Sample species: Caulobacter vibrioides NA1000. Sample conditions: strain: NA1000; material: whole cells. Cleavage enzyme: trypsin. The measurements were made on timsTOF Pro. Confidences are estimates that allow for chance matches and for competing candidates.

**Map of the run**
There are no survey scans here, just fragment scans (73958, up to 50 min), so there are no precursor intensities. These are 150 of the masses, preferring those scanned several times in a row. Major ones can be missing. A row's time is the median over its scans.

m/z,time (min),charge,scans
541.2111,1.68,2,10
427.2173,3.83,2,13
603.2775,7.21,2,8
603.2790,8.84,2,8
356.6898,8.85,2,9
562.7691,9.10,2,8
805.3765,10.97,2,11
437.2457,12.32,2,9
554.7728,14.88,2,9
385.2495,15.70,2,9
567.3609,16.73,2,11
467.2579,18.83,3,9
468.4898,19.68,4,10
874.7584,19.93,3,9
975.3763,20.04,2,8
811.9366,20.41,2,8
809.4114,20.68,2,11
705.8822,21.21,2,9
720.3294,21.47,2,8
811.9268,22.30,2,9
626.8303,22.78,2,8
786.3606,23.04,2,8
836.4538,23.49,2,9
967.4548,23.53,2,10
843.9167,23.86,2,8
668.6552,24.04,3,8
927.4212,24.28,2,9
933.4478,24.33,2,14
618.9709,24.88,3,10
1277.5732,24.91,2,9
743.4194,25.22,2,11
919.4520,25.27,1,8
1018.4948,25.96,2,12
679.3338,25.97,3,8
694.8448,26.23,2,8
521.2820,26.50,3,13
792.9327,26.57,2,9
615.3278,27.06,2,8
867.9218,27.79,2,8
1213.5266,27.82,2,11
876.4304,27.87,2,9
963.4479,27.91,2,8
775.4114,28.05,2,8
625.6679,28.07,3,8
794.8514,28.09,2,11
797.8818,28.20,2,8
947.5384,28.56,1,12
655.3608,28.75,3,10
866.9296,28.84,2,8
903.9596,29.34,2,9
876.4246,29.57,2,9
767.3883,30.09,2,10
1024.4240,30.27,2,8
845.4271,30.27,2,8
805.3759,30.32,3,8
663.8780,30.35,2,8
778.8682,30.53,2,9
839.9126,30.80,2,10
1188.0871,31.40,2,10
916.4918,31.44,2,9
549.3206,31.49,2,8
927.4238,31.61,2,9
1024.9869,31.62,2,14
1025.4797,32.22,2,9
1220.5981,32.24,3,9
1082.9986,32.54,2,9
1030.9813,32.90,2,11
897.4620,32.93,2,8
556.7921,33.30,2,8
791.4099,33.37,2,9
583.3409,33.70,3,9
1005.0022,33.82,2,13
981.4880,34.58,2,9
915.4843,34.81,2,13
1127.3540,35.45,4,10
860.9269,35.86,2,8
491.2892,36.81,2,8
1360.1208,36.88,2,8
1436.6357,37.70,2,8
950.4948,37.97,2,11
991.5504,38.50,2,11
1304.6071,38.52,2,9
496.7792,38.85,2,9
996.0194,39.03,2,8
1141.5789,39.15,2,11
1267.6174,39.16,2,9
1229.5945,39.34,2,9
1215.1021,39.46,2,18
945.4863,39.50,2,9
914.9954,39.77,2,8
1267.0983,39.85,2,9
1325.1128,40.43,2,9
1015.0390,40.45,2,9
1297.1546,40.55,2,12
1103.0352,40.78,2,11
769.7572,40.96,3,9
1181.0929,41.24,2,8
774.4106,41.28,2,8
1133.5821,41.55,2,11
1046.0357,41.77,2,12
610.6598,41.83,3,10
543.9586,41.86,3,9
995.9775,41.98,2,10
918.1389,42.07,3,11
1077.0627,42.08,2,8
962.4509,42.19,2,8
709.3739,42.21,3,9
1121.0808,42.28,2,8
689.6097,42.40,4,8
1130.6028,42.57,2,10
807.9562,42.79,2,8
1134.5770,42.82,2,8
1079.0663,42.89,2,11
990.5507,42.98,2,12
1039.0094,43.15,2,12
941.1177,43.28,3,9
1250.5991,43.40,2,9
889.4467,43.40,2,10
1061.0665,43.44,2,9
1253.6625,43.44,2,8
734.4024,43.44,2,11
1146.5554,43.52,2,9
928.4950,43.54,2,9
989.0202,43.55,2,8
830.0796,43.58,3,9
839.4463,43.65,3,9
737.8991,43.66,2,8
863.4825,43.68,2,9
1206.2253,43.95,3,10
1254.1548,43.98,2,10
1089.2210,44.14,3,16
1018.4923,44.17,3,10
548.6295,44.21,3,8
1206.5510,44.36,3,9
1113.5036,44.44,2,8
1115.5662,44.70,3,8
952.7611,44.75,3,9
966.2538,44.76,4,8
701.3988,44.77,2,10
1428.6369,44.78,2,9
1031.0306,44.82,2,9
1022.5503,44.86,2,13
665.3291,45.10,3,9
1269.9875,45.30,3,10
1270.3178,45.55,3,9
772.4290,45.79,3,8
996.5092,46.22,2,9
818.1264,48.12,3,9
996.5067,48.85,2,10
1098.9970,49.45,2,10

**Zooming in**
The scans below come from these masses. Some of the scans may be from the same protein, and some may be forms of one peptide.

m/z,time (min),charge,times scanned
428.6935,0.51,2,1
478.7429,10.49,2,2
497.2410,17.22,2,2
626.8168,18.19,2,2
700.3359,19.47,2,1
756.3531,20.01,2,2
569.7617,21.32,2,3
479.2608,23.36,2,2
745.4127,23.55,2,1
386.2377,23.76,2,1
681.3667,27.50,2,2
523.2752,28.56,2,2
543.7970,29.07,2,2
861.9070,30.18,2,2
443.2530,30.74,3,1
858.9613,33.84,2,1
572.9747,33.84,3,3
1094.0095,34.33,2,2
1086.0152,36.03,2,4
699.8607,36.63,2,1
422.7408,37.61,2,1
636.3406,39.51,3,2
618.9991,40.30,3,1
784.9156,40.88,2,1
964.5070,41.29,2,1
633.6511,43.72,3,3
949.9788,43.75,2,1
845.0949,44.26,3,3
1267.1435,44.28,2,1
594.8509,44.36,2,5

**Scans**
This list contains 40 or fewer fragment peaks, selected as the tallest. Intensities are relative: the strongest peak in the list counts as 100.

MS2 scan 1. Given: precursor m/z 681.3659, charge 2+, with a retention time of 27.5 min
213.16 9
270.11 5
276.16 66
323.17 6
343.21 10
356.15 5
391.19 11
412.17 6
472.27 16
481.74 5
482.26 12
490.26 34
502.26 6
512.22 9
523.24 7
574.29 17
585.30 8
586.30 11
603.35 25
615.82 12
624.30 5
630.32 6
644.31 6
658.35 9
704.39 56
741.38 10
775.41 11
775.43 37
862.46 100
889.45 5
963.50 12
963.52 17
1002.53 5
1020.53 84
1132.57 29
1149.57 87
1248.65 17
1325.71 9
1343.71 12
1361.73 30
Peak assignments: 276.16 (y2 +TR), 391.19 (y3 +D), 490.26 (y4 +V), 603.35 (y5 +I), 704.39 (y6 +T), 775.43 (y7 +A), 862.46 (y8 +S), 963.52 (y9 +T), 482.26 (y9^2), 1020.53 (y10 +G), 1149.57 (y11 +E), 1248.65 (y12 +V), 213.16 (b2 +LV), 658.35 (b7), 1002.53 (y10-H2O), 502.26 (y10-NH3^2), 1132.57 (y11-NH3), 615.82 (y12-H2O^2), 741.38 (b8-H2O), 1361.73 (parent)
Call: LVEGTSATIVDTR, 99%

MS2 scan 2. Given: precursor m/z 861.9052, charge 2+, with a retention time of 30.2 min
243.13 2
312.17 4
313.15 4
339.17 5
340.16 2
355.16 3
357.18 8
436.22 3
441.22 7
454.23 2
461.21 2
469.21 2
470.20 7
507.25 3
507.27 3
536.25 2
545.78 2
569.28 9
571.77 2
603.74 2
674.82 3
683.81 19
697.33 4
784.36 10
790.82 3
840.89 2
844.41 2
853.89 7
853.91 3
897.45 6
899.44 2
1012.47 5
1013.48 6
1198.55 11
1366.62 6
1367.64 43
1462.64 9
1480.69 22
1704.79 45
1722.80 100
Peak assignments: 312.17 (y2 +HR), 441.22 (y3 +E), 569.28 (y4 +Q), 697.33 (y5 +Q), 784.36 (y6 +S), 897.45 (y7 +L), 1012.47 (y8 +D), 1198.55 (y10 +GE), 1366.62 (y12 +PA), 683.81 (y12^2), 1480.69 (y13 +N), 243.13 (b2 +EI), 357.18 (b3 +N), 454.23 (b4 +P), 674.82 (y12-H2O^2), 1462.64 (y13-H2O), 339.17 (b3-H2O), 436.22 (b4-H2O), 507.25 (b5-H2O), 1722.80 (parent), 340.16 (int. NPAG), 1013.48 (y8 isotope)
Call: EINPAGEDLSQQEHR, 99%

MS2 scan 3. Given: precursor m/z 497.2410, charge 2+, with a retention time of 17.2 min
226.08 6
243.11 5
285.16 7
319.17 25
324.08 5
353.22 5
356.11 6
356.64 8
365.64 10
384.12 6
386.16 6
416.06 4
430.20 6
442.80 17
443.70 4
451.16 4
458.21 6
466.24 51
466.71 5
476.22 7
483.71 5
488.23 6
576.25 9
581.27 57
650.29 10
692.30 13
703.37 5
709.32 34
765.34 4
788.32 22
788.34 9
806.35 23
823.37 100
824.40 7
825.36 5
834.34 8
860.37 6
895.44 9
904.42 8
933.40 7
Peak assignments: 319.17 (y3 +GSR), 466.24 (y4 +F), 581.27 (y5 +D), 709.32 (y6 +Q), 823.37 (y7 +N), 285.16 (b3 +AVN), 692.30 (y6-NH3), 904.42 (y8-H2O), 488.23 (parent-H2O^2), 243.11 (int. NQ)
Call: AVNQDFGSR, 99%

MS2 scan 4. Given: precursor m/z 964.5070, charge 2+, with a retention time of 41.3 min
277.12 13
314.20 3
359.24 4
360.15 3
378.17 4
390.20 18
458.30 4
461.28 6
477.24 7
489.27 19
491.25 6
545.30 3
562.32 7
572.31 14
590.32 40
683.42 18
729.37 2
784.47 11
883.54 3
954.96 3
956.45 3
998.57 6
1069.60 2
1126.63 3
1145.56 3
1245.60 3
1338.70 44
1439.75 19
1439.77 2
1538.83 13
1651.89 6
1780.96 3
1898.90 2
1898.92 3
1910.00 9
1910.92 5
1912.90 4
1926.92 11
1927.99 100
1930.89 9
Peak assignments: 359.24 (y3 +LAR), 683.42 (y7), 784.47 (y8 +T), 883.54 (y9 +V), 998.57 (y10 +D), 1069.60 (y11 +A), 1126.63 (y12 +G), 1338.70 (y14 +PD), 1439.75 (y15 +T), 1538.83 (y16 +V), 1651.89 (y17 +I), 1780.96 (y18 +E), 277.12 (b2 +FE), 390.20 (b3 +I), 489.27 (b4 +V), 590.32 (b5 +T), 1245.60 (b12), 572.31 (b5-H2O), 461.28 (a4), 562.32 (a5)
Call: FEIVTPDGADVTPGAVLAR, 99%

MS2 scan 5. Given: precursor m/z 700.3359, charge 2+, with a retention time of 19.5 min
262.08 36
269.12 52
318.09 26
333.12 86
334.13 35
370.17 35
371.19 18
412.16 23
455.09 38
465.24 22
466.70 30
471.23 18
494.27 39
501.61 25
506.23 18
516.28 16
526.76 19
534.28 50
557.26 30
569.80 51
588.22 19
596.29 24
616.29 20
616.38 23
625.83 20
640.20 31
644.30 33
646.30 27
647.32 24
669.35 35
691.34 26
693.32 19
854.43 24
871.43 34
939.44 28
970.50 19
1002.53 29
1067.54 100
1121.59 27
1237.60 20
Peak assignments: 557.26 (y5), 644.30 (y6 +S), 871.43 (y8 +NL), 970.50 (y9 +V), 1067.54 (y10 +P), 534.28 (y10^2), 569.80 (y11^2 +A), 262.08 (b2 +M[Oxidation]N), 333.12 (b3 +A), 412.16 (b4-H2O), 691.34 (parent-H2O^2)
Call: M[Oxidation]NAPVNLSSDAHK, 99%

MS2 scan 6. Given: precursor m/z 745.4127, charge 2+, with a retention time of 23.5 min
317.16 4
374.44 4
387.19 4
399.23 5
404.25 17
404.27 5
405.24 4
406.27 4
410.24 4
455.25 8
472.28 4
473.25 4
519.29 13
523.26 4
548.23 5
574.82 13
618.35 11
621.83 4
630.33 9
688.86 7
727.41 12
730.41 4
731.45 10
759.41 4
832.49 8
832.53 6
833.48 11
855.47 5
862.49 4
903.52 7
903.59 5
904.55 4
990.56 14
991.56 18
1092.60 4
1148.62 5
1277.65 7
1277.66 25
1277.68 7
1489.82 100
Against scan 1, the neutral mass is about 128.09 Da heavier. Moved by the same mass: that scan's y2 to 404.27 (y3 here), y3 to 519.29 (y4 here), y4 to 618.35 (y5 here), y5 to 731.45 (y6 here), y6 to 832.49 (y7 here).
Peak assignments: 404.27 (y3 +TRK), 519.29 (y4 +D), 618.35 (y5 +V), 731.45 (y6 +I), 832.49 (y7 +T), 903.52 (y8 +A), 990.56 (y9 +S), 1148.62 (y11 +GT), 574.82 (y11^2), 1277.66 (y12 +E), 688.86 (y13^2 +V), 399.23 (b4), 630.33 (y12-H2O^2), 1489.82 (parent)
Call: LVEGTSATIVDTRK, 99%

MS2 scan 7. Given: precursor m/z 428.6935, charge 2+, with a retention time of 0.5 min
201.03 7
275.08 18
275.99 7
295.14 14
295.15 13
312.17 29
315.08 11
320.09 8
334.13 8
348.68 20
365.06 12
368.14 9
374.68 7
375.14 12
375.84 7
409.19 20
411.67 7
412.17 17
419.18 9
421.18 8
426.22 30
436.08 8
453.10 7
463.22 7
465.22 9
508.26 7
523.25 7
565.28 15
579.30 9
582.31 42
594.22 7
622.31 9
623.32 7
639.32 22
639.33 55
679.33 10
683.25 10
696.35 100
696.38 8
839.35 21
Peak assignments: 312.17 (y2 +HR), 426.22 (y3 +N), 582.31 (y5 +GV), 639.33 (y6 +G), 696.35 (y7 +G), 348.68 (y7^2), 275.08 (b3 +C[Carbamidomethyl]GG), 295.15 (y2-NH3), 409.19 (y3-NH3), 508.26 (y4-NH3), 565.28 (y5-NH3), 622.31 (y6-NH3), 679.33 (y7-NH3)
Call: C[Carbamidomethyl]GGGVNHR, 99%

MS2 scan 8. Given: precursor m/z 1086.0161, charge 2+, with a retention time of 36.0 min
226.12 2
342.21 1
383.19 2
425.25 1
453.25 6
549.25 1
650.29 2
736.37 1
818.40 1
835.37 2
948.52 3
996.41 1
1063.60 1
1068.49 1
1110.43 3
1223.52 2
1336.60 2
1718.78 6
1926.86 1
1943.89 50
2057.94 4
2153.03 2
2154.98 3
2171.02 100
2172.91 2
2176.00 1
Peak assignments: 549.25 (y5), 650.29 (y6 +T), 835.37 (y9 +AGG), 1110.43 (y11 +DC[Carbamidomethyl]), 1223.52 (y12 +I), 1336.60 (y13 +I), 1718.78 (y17), 1943.89 (y19 +PQ), 2057.94 (y20 +N), 453.25 (b4), 736.37 (b7 +PGE), 948.52 (b9 +VI), 1926.86 (y19-NH3), 818.40 (b8-NH3), 2171.02 (parent), 383.19 (int. PGEV)
Call: LNPQPGEVIIDC[Carbamidomethyl]AGGTGDMAR, 99%

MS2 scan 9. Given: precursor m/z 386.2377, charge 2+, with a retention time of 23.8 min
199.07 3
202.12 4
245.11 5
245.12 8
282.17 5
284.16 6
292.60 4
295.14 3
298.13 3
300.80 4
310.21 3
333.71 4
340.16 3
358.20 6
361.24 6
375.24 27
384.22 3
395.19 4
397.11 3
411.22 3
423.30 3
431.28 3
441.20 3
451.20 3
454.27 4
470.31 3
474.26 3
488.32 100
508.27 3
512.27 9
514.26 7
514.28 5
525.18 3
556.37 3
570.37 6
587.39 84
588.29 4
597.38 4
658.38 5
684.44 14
Peak assignments: 375.24 (y3 +LSR), 488.32 (y4 +I), 587.39 (y5 +V), 684.44 (y6 +P), 284.16 (b3 +SPV), 245.12 (y2-NH3), 470.31 (y4-H2O), 570.37 (y5-NH3), 333.71 (y6-H2O^2), 423.30 (int. PVIL)
Call: SPVILSR, 95%

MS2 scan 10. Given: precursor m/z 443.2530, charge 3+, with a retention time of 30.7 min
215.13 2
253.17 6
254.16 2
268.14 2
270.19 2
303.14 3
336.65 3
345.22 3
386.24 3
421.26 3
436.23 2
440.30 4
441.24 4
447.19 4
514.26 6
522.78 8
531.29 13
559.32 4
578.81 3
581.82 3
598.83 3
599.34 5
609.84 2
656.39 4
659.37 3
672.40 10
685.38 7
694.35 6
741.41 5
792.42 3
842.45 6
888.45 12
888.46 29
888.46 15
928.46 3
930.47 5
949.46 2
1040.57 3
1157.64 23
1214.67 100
Peak assignments: 345.22 (y3 +GIR), 531.29 (y5 +GE), 694.35 (y6 +Y), 888.46 (y8 +PP), 522.78 (y9^2 +R), 1157.64 (y10 +L), 1214.67 (y11 +G), 440.30 (b4), 1040.57 (b10), 270.19 (y2-H2O), 514.26 (y5-NH3), 598.83 (y11-H2O^2)
Call: LGLRPPYGEGIR, 99%

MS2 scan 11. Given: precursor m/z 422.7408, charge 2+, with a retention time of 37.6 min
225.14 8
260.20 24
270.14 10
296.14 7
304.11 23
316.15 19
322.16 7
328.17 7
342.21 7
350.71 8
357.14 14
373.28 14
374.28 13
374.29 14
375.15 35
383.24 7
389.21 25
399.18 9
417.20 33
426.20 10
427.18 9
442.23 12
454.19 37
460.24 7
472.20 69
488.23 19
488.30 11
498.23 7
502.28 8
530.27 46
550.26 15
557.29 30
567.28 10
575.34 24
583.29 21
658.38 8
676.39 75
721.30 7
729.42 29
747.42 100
Peak assignments: 260.20 (y2 +LK), 373.28 (y3 +L), 488.30 (y4 +D), 575.34 (y5 +S), 676.39 (y6 +T), 747.42 (y7 +A), 472.20 (b5), 658.38 (y6-H2O), 729.42 (y7-H2O), 454.19 (b5-H2O), 567.28 (b6-H2O), 304.11 (int. TSD), 316.15 (int. SDL), 375.15 (int. ATSD), 417.20 (int. TSDL)
Call: PATSDLLK, 99%

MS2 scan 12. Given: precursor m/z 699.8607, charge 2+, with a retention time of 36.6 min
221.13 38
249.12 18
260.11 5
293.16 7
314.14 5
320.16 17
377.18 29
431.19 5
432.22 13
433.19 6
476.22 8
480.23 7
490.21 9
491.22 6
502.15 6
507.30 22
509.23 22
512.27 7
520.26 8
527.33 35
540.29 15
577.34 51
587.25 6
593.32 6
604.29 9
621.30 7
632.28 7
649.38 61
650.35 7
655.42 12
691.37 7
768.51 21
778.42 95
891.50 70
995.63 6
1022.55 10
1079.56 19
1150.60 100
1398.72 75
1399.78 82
Peak assignments: 507.30 (y4), 649.38 (y6 +AA), 778.42 (y7 +E), 891.50 (y8 +I), 1022.55 (y9 +M), 1079.56 (y10 +G), 540.29 (y10^2), 1150.60 (y11 +A), 249.12 (b2 +TF), 320.16 (b3 +A), 377.18 (b4 +G), 621.30 (b6 +MI), 490.21 (b5-H2O), 604.29 (b12-NH3^2), 221.13 (a2), 1398.72 (parent), 260.11 (int. AGM), 431.19 (int. GMIE)
Call: TFAGMIEAAGFKR, 99%

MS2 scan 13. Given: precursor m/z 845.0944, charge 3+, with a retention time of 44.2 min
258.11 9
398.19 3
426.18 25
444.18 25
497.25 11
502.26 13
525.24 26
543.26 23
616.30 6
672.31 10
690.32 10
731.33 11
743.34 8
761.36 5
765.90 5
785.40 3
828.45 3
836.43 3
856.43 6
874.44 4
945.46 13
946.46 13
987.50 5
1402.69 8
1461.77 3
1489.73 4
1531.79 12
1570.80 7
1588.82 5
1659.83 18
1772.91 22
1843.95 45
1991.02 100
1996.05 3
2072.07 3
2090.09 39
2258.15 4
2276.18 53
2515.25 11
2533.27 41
Peak assignments: 502.26 (y5), 616.30 (y6 +N), 731.33 (y7 +D), 945.46 (y9 +TL), 1402.69 (y13), 765.90 (y14^2 +K), 1659.83 (y15 +E), 1772.91 (y16 +L), 1843.95 (y17 +A), 1991.02 (y18 +F), 2090.09 (y19 +V), 2276.18 (y20 +W), 258.11 (b2 +EQ), 444.18 (b3 +W), 543.26 (b4 +V), 690.32 (b5 +F), 761.36 (b6 +A), 874.44 (b7 +L), 1588.82 (b13), 987.50 (y18-NH3^2), 2072.07 (y19-H2O), 2258.15 (y20-H2O), 426.18 (b3-H2O), 525.24 (b4-H2O), 672.31 (b5-H2O), 743.34 (b6-H2O), 856.43 (b7-H2O), 1570.80 (b13-H2O), 836.43 (b14-H2O^2), 2533.27 (parent), 946.46 (y9 isotope)
Call: EQWVFALEKPFNVTLDNPGSNK, 99%

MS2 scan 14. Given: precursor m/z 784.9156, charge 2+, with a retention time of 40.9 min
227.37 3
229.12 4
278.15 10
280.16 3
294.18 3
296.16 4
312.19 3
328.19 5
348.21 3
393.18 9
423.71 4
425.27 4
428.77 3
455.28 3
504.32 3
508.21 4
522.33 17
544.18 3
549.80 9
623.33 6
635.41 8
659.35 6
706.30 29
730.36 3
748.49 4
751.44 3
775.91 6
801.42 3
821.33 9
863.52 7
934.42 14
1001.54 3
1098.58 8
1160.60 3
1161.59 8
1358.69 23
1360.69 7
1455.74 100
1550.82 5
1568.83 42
Peak assignments: 278.15 (y2 +MK), 393.18 (y3 +D), 508.21 (y4 +D), 706.30 (y6 +PT), 821.33 (y7 +D), 934.42 (y8 +L), 1160.60 (y10 +LI), 1358.69 (y12 +PT), 1455.74 (y13 +P), 522.33 (b5), 635.41 (b6 +I), 748.49 (b7 +L), 863.52 (b8 +D), 504.32 (b5-H2O), 775.91 (parent-H2O^2), 1568.83 (parent), 229.12 (int. LD), 294.18 (int. PTL-H2O), 296.16 (int. PPT), 312.19 (int. PTL), 455.28 (int. LILD)
Call: IPPTLILDPTDDMK, 98%

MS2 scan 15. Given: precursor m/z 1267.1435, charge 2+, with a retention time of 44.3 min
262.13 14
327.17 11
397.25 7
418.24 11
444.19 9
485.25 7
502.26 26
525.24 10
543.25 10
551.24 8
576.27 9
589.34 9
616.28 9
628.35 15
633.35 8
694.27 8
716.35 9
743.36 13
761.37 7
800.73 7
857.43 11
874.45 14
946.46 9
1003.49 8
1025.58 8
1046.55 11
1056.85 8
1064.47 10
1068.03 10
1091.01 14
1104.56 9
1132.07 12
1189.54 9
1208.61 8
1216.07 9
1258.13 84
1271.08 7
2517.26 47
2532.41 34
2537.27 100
Same neutral mass as scan 13, at another charge and at about the same time. Shared peaks include that scan's b3, b4, b6, b7 and y5.
Peak assignments: 502.26 (y5), 444.19 (b3 +EQW), 543.25 (b4 +V), 761.37 (b6 +FA), 874.45 (b7 +L), 1003.49 (b8 +E), 525.24 (b4-H2O), 743.36 (b6-H2O), 857.43 (b7-NH3), 1258.13 (parent-H2O^2)
Call: EQWVFALEKPFNVTLDNPGSNK, 90%

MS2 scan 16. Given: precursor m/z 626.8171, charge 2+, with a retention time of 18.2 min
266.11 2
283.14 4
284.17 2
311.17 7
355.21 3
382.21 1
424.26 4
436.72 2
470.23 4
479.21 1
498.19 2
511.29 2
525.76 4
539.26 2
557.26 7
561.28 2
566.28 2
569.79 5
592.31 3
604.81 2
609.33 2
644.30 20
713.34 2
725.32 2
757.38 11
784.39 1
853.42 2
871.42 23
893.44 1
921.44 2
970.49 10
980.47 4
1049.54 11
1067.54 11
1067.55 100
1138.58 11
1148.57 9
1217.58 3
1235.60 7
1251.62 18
Against scan 5, the neutral mass is about 147.04 Da lighter. Recurring here: that scan's y5, y6, y8, y9, y10 and y11^2.
Peak assignments: 284.17 (y2 +HK), 355.21 (y3 +A), 470.23 (y4 +D), 557.26 (y5 +S), 644.30 (y6 +S), 757.38 (y7 +L), 871.42 (y8 +N), 970.49 (y9 +V), 1067.55 (y10 +P), 1138.58 (y11 +A), 569.79 (y11^2), 283.14 (b3 +NAP), 382.21 (b4 +V), 609.33 (b6 +NL), 539.26 (y5-H2O), 853.42 (y8-H2O), 1049.54 (y10-H2O), 525.76 (y10-NH3^2), 561.28 (y11-NH3^2), 266.11 (b3-NH3), 592.31 (b6-NH3), 311.17 (int. PVN)
Call: NAPVNLSSDAHK, 99%

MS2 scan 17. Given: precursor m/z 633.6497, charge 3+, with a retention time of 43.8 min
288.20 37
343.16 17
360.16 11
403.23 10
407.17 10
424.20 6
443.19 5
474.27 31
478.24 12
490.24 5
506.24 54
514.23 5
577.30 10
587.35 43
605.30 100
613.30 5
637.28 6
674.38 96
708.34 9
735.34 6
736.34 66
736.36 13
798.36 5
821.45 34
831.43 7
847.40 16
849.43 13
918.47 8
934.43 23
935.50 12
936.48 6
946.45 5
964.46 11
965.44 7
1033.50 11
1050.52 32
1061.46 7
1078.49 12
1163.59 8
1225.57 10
Peak assignments: 288.20 (y2 +LR), 403.23 (y3 +D), 474.27 (y4 +A), 587.35 (y5 +L), 674.38 (y6 +S), 821.45 (y7 +F), 935.50 (y8 +N), 1050.52 (y9 +D), 1163.59 (y10 +L), 407.17 (b4), 506.24 (b5 +V), 605.30 (b6 +V), 736.34 (b7 +M), 849.43 (b8 +L), 964.46 (b9 +D), 1078.49 (b10 +N), 1225.57 (b11 +F), 918.47 (y8-NH3), 1033.50 (y9-NH3), 831.43 (b8-H2O), 946.45 (b9-H2O), 1061.46 (b10-NH3), 478.24 (a5), 708.34 (a7), 343.16 (int. LDN), 360.16 (int. MLD)
Call: HGPDVVMLDNFSLADLR, 99%

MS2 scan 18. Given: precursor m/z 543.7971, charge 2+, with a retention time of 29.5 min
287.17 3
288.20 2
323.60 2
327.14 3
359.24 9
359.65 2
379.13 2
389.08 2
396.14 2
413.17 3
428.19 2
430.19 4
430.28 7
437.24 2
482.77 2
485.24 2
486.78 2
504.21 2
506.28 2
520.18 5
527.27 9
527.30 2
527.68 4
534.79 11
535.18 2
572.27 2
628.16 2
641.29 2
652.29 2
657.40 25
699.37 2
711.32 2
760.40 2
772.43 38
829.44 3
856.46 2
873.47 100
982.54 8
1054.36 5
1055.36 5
Peak assignments: 288.20 (y2 +LR), 359.24 (y3 +A), 430.28 (y4 +A), 657.40 (y6 +IN), 772.43 (y7 +D), 873.47 (y8 +T), 437.24 (y8^2), 486.78 (y9^2 +V), 430.19 (b4), 856.46 (y8-NH3), 287.17 (a3), 534.79 (parent-H2O^2)
Call: NVTDINAALR, 99%

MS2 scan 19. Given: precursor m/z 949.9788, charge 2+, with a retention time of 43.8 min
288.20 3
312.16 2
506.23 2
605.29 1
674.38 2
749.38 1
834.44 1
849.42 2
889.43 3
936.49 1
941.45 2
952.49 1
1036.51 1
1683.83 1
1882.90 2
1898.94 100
Same neutral mass as scan 17, at another charge and at about the same time. Recurring here: scan 17's b5, b8, y2 and y6.
Peak assignments: 288.20 (y2 +LR), 674.38 (y6), 506.23 (b5), 849.42 (b8 +VML), 941.45 (parent-NH3^2), 1898.94 (parent)
Call: HGPDVVMLDNFSLADLR, 90%

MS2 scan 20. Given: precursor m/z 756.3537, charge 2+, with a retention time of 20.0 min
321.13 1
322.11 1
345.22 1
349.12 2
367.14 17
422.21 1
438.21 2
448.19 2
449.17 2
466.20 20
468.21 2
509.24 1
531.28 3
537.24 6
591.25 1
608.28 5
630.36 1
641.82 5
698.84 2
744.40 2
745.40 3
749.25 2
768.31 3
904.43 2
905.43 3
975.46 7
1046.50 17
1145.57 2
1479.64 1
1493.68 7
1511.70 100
Peak assignments: 345.22 (y3 +AVR), 531.28 (y5 +GE), 630.36 (y6 +V), 744.40 (y8 +GG), 904.43 (y9 +C[Carbamidomethyl]), 975.46 (y10 +A), 1046.50 (y11 +A), 1145.57 (y12 +V), 641.82 (y13^2 +H), 698.84 (y14^2 +N), 367.14 (b3 +DNH), 466.20 (b4 +V), 537.24 (b5 +A), 608.28 (b6 +A), 768.31 (b7 +C[Carbamidomethyl]), 448.19 (b4-H2O), 449.17 (b4-NH3), 591.25 (b6-NH3), 509.24 (a5), 1511.70 (parent), 422.21 (int. NHVA)
Call: DNHVAAC[Carbamidomethyl]GGVGEAVR, 99%

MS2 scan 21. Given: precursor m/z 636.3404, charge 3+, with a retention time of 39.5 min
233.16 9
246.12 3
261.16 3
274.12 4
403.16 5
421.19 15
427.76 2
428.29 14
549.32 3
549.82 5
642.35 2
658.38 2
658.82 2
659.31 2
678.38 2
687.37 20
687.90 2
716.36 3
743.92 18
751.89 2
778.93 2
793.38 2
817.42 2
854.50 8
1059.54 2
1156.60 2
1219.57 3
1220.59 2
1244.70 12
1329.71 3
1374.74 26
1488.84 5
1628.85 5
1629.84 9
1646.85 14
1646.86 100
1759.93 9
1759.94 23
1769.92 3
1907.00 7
Peak assignments: 428.29 (y4), 658.38 (y6 +TE), 854.50 (y8 +PV), 427.76 (y8^2), 549.32 (y10^2 +SR), 1244.70 (y11 +F), 687.37 (y12^2 +E), 743.92 (y13^2 +L), 1646.86 (y14 +C[Carbamidomethyl]), 1759.94 (y15 +L), 261.16 (b2 +FL), 421.19 (b3 +C[Carbamidomethyl]), 678.38 (y12-H2O^2), 1628.85 (y14-H2O), 1629.84 (y14-NH3), 233.16 (a2), 1907.00 (parent), 274.12 (int. LC[Carbamidomethyl]), 403.16 (int. C[Carbamidomethyl]LE)
Call: FLC[Carbamidomethyl]LEFSRPVTEPLAK, 99%

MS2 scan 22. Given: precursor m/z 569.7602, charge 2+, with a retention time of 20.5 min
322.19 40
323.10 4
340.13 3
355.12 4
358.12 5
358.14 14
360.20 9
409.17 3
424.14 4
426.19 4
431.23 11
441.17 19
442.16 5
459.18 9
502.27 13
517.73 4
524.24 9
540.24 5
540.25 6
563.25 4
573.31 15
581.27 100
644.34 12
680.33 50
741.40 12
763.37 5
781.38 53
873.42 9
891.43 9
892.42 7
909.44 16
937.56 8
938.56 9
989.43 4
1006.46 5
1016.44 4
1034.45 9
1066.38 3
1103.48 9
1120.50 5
Peak assignments: 322.19 (y2 +FR), 524.24 (y4 +SD), 581.27 (y5 +G), 680.33 (y6 +V), 781.38 (y7 +T), 909.44 (y8 +Q), 358.14 (b3 +NDQ), 459.18 (b4 +T), 563.25 (y5-H2O), 763.37 (y7-H2O), 891.43 (y8-H2O), 892.42 (y8-NH3), 1006.46 (y9-H2O), 340.13 (b3-H2O), 441.17 (b4-H2O), 442.16 (b4-NH3), 540.24 (b5-H2O)
Call: NDQTVGSDFR, 99%

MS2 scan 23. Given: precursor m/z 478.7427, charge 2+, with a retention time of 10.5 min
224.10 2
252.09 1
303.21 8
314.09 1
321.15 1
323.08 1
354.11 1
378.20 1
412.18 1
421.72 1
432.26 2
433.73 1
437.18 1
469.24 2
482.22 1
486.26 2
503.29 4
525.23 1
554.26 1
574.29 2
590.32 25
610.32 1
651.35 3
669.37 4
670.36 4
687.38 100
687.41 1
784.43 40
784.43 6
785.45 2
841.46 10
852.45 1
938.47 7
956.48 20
Peak assignments: 303.21 (y2 +KR), 432.26 (y3 +E), 503.29 (y4 +A), 590.32 (y5 +S), 687.38 (y6 +P), 784.43 (y7 +P), 841.46 (y8 +G), 525.23 (b6), 486.26 (y4-NH3), 669.37 (y6-H2O), 670.36 (y6-NH3), 956.48 (parent), 610.32 (int. PPSAEK)
Call: DGPPSAEKR, 99%

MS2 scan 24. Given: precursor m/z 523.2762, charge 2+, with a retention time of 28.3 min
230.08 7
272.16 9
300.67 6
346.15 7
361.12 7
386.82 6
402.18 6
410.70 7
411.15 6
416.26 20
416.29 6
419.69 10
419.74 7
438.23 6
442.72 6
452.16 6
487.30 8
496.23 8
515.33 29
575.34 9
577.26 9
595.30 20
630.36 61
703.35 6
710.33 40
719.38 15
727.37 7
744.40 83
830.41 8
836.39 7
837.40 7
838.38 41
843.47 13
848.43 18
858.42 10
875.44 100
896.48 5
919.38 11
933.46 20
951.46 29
Peak assignments: 416.26 (y3 +LQR), 515.33 (y4 +V), 630.36 (y5 +D), 744.40 (y6 +N), 875.44 (y7 +M), 438.23 (y7^2), 727.37 (y6-NH3), 858.42 (y7-NH3), 230.08 (int. ND), 361.12 (int. MND)
Call: AVMNDVLQR, 99%

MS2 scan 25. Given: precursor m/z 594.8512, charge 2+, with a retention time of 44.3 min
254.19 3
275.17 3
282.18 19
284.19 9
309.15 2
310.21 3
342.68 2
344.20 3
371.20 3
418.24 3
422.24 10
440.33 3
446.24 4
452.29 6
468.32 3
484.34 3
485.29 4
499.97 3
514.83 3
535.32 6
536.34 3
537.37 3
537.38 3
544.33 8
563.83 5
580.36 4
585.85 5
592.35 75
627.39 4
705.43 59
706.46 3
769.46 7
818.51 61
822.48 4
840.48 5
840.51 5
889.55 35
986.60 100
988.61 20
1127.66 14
Peak assignments: 275.17 (y3 +GAK), 422.24 (y4 +F), 535.32 (y5 +L), 592.35 (y6 +G), 705.43 (y7 +L), 818.51 (y8 +I), 889.55 (y9 +A), 986.60 (y10 +P), 544.33 (y11^2 +T), 371.20 (b4), 485.29 (y10-NH3^2), 585.85 (parent-H2O^2), 282.18 (int. PAI), 452.29 (int. PAILG)
Call: TTPAILGLFGAK, 99%

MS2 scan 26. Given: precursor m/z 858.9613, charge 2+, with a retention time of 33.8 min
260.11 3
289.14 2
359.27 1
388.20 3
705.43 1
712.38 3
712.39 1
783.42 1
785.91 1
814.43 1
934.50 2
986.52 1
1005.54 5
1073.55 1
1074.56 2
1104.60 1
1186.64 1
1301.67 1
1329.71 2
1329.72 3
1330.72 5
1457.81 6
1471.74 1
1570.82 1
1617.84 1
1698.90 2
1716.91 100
Peak assignments: 359.27 (y3 +LVK), 705.43 (y6 +FAQ), 934.50 (y9 +GGD), 1005.54 (y10 +A), 1104.60 (y11 +V), 1329.72 (y13 +PQ), 1457.81 (y14 +K), 1617.84 (y15 +C[Carbamidomethyl]), 260.11 (b2 +VC[Carbamidomethyl]), 388.20 (b3 +K), 712.38 (b6 +PQV), 783.42 (b7 +A), 1471.74 (b14), 1570.82 (b15 +V), 785.91 (b15^2), 1716.91 (parent), 1330.72 (y13 isotope)
Call: VC[Carbamidomethyl]KPQVAGGDFAQLVK, 99%

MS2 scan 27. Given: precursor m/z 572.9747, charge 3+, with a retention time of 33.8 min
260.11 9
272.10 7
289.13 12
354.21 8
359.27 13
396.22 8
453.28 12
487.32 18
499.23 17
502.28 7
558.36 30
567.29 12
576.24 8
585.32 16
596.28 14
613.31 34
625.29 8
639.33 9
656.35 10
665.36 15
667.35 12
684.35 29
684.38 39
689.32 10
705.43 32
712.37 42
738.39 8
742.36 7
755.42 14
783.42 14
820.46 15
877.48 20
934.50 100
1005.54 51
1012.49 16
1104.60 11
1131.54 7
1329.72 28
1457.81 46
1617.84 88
Same neutral mass as scan 26, at another charge and at about the same time. Recurring here: that scan's y3, y6, y9, y10, y11, y13, y14 and y15.
Peak assignments: 359.27 (y3 +LVK), 487.32 (y4 +Q), 558.36 (y5 +A), 705.43 (y6 +F), 820.46 (y7 +D), 877.48 (y8 +G), 934.50 (y9 +G), 1005.54 (y10 +A), 1104.60 (y11 +V), 1329.72 (y13 +PQ), 665.36 (y13^2), 1457.81 (y14 +K), 1617.84 (y15 +C[Carbamidomethyl]), 260.11 (b2 +VC[Carbamidomethyl]), 613.31 (b5 +KPQ), 712.37 (b6 +V), 783.42 (b7 +A), 1012.49 (b10 +GGD), 656.35 (y13-H2O^2), 596.28 (b5-NH3), 585.32 (a5), 684.38 (a6), 755.42 (a7), 289.13 (int. C[Carbamidomethyl]K), 354.21 (int. KPQ), 396.22 (int. PQVA), 453.28 (int. KPQV)
Call: VC[Carbamidomethyl]KPQVAGGDFAQLVK, 99%

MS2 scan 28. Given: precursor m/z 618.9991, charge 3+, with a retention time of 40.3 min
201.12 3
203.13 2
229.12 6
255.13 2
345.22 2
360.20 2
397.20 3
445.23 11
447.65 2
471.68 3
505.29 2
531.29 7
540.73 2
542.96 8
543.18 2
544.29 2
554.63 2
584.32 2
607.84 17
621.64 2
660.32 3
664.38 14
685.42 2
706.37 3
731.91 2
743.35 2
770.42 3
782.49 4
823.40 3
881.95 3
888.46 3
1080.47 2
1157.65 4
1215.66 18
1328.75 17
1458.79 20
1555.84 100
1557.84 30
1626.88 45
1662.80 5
Compared with scan 10, this peptide measures about 527.24 Da heavier. Shared peaks include scan 10's y5, y8 and y10.
Peak assignments: 531.29 (y5), 888.46 (y8 +PPY), 1157.65 (y10 +LR), 607.84 (y11^2 +G), 664.38 (y12^2 +L), 1458.79 (y13 +M), 1555.84 (y14 +P), 1626.88 (y15 +A), 542.96 (y15^3), 229.12 (b2 +DI), 201.12 (a2)
Call: DIAPMLGLRPPYGEGIR, 99%

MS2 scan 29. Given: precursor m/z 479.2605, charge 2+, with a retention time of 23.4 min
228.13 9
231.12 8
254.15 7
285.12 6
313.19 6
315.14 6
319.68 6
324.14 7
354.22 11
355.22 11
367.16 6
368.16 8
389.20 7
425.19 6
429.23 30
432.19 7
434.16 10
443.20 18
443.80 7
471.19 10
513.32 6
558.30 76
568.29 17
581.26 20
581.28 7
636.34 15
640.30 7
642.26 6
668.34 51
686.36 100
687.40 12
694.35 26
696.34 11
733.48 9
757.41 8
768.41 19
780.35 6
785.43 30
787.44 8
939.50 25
Peak assignments: 558.30 (y4), 686.36 (y5 +Q), 785.43 (y6 +V), 354.22 (y3-H2O), 768.41 (y6-NH3), 254.15 (b3-H2O), 568.29 (b5-H2O), 696.34 (b6-H2O), 228.13 (int. VQ), 315.14 (int. QW), 443.20 (int. QWQ)
Call: ATVQWQPK, 90%

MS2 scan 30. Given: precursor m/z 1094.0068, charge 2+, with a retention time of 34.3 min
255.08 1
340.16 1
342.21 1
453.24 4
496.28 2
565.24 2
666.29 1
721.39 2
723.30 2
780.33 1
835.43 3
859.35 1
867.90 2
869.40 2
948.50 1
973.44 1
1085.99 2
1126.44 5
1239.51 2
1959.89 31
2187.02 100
Relative to scan 8, this peptide measures about 15.98 Da heavier. The peaks in common include scan 8's b4 and b9. Shifted by that mass: that scan's y5 to 565.24, y12 to 1239.51, y19 to 1959.89.
Peak assignments: 565.24 (y5), 666.29 (y6 +T), 723.30 (y7 +G), 780.33 (y8 +G), 1126.44 (y11 +DC[Carbamidomethyl]A), 1239.51 (y12 +I), 867.90 (y17^2), 1959.89 (y19 +PQ), 453.24 (b4), 835.43 (b8), 948.50 (b9 +I), 2187.02 (parent), 496.28 (int. PGEVI)
Call: LNPQPGEVIIDC[Carbamidomethyl]AGGTGDM[Oxidation]AR, 90%

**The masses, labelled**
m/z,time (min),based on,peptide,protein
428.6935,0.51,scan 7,C[Carbamidomethyl]GGGVNHR,Probable nicotinate-nucleotide pyrophosphorylase [carboxylating] (A0A0H3CB69)
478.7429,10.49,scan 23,DGPPSAEKR,calB
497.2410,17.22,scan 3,AVNQDFGSR,calB
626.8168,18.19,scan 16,NAPVNLSSDAHK,calB
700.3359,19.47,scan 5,M[Oxidation]NAPVNLSSDAHK,calB
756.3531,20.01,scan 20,DNHVAAC[Carbamidomethyl]GGVGEAVR,Probable nicotinate-nucleotide pyrophosphorylase [carboxylating] (A0A0H3CB69)
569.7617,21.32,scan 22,NDQTVGSDFR,Uncharacterized protein (A0A0H3CBW5)
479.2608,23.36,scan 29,ATVQWQPK,calB
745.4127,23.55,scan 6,LVEGTSATIVDTRK,Probable nicotinate-nucleotide pyrophosphorylase [carboxylating] (A0A0H3CB69)
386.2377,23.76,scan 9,SPVILSR,calB
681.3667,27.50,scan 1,LVEGTSATIVDTR,Probable nicotinate-nucleotide pyrophosphorylase [carboxylating] (A0A0H3CB69)
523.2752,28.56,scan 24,AVMNDVLQR,calB
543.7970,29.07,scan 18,NVTDINAALR,ubiE
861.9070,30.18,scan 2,EINPAGEDLSQQEHR,calB
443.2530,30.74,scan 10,LGLRPPYGEGIR,calB
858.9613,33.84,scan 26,VC[Carbamidomethyl]KPQVAGGDFAQLVK,Uncharacterized protein (A0A0H3CBW5)
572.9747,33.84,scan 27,VC[Carbamidomethyl]KPQVAGGDFAQLVK,Uncharacterized protein (A0A0H3CBW5)
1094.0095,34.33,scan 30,LNPQPGEVIIDC[Carbamidomethyl]AGGTGDM[Oxidation]AR,ubiE
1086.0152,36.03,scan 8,LNPQPGEVIIDC[Carbamidomethyl]AGGTGDMAR,ubiE
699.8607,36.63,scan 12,TFAGMIEAAGFKR,ubiE
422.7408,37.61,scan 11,PATSDLLK,calB
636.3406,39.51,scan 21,FLC[Carbamidomethyl]LEFSRPVTEPLAK,ubiE
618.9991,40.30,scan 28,DIAPMLGLRPPYGEGIR,calB
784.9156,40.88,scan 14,IPPTLILDPTDDMK,calB
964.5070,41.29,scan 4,FEIVTPDGADVTPGAVLAR,Probable nicotinate-nucleotide pyrophosphorylase [carboxylating] (A0A0H3CB69)
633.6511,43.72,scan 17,HGPDVVMLDNFSLADLR,Probable nicotinate-nucleotide pyrophosphorylase [carboxylating] (A0A0H3CB69)
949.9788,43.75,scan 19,HGPDVVMLDNFSLADLR,Probable nicotinate-nucleotide pyrophosphorylase [carboxylating] (A0A0H3CB69)
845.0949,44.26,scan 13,EQWVFALEKPFNVTLDNPGSNK,Uncharacterized protein (A0A0H3CBW5)
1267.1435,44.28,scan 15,EQWVFALEKPFNVTLDNPGSNK,Uncharacterized protein (A0A0H3CBW5)
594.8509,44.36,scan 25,TTPAILGLFGAK,calB

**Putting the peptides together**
- Scans 1, 4, 6, 7, 17, 19 and 20: 6 peptides of Probable nicotinate-nucleotide pyrophosphorylase [carboxylating] (CCNA_03009, A0A0H3CB69). These scans cover residues 72-90, 125-138, 153-160, 171-185 and 213-229 of its 282 residues.
- Scans 2, 3, 5, 9, 10, 11, 14, 16, 23, 24, 25, 28 and 29: 13 peptides of Probable coniferyl aldehyde dehydrogenase (calB, Q9A777). These scans cover residues 1-22, 30-38, 59-67, 102-121, 160-167, 231-237, 325-339, 341-354 and 460-476 of its 485 residues.
- Scans 8, 12, 18, 21 and 30: 4 peptides of Ubiquinone/menaquinone biosynthesis C-methyltransferase UbiE (ubiE, B8GVY5). These scans cover residues 56-76, 146-155, 167-182 and 221-233 of its 252 residues.
- Scans 13, 15, 22, 26 and 27: 3 peptides of Uncharacterized protein (CCNA_03557, A0A0H3CBW5). These scans cover residues 101-116, 125-146 and 186-195 of its 241 residues.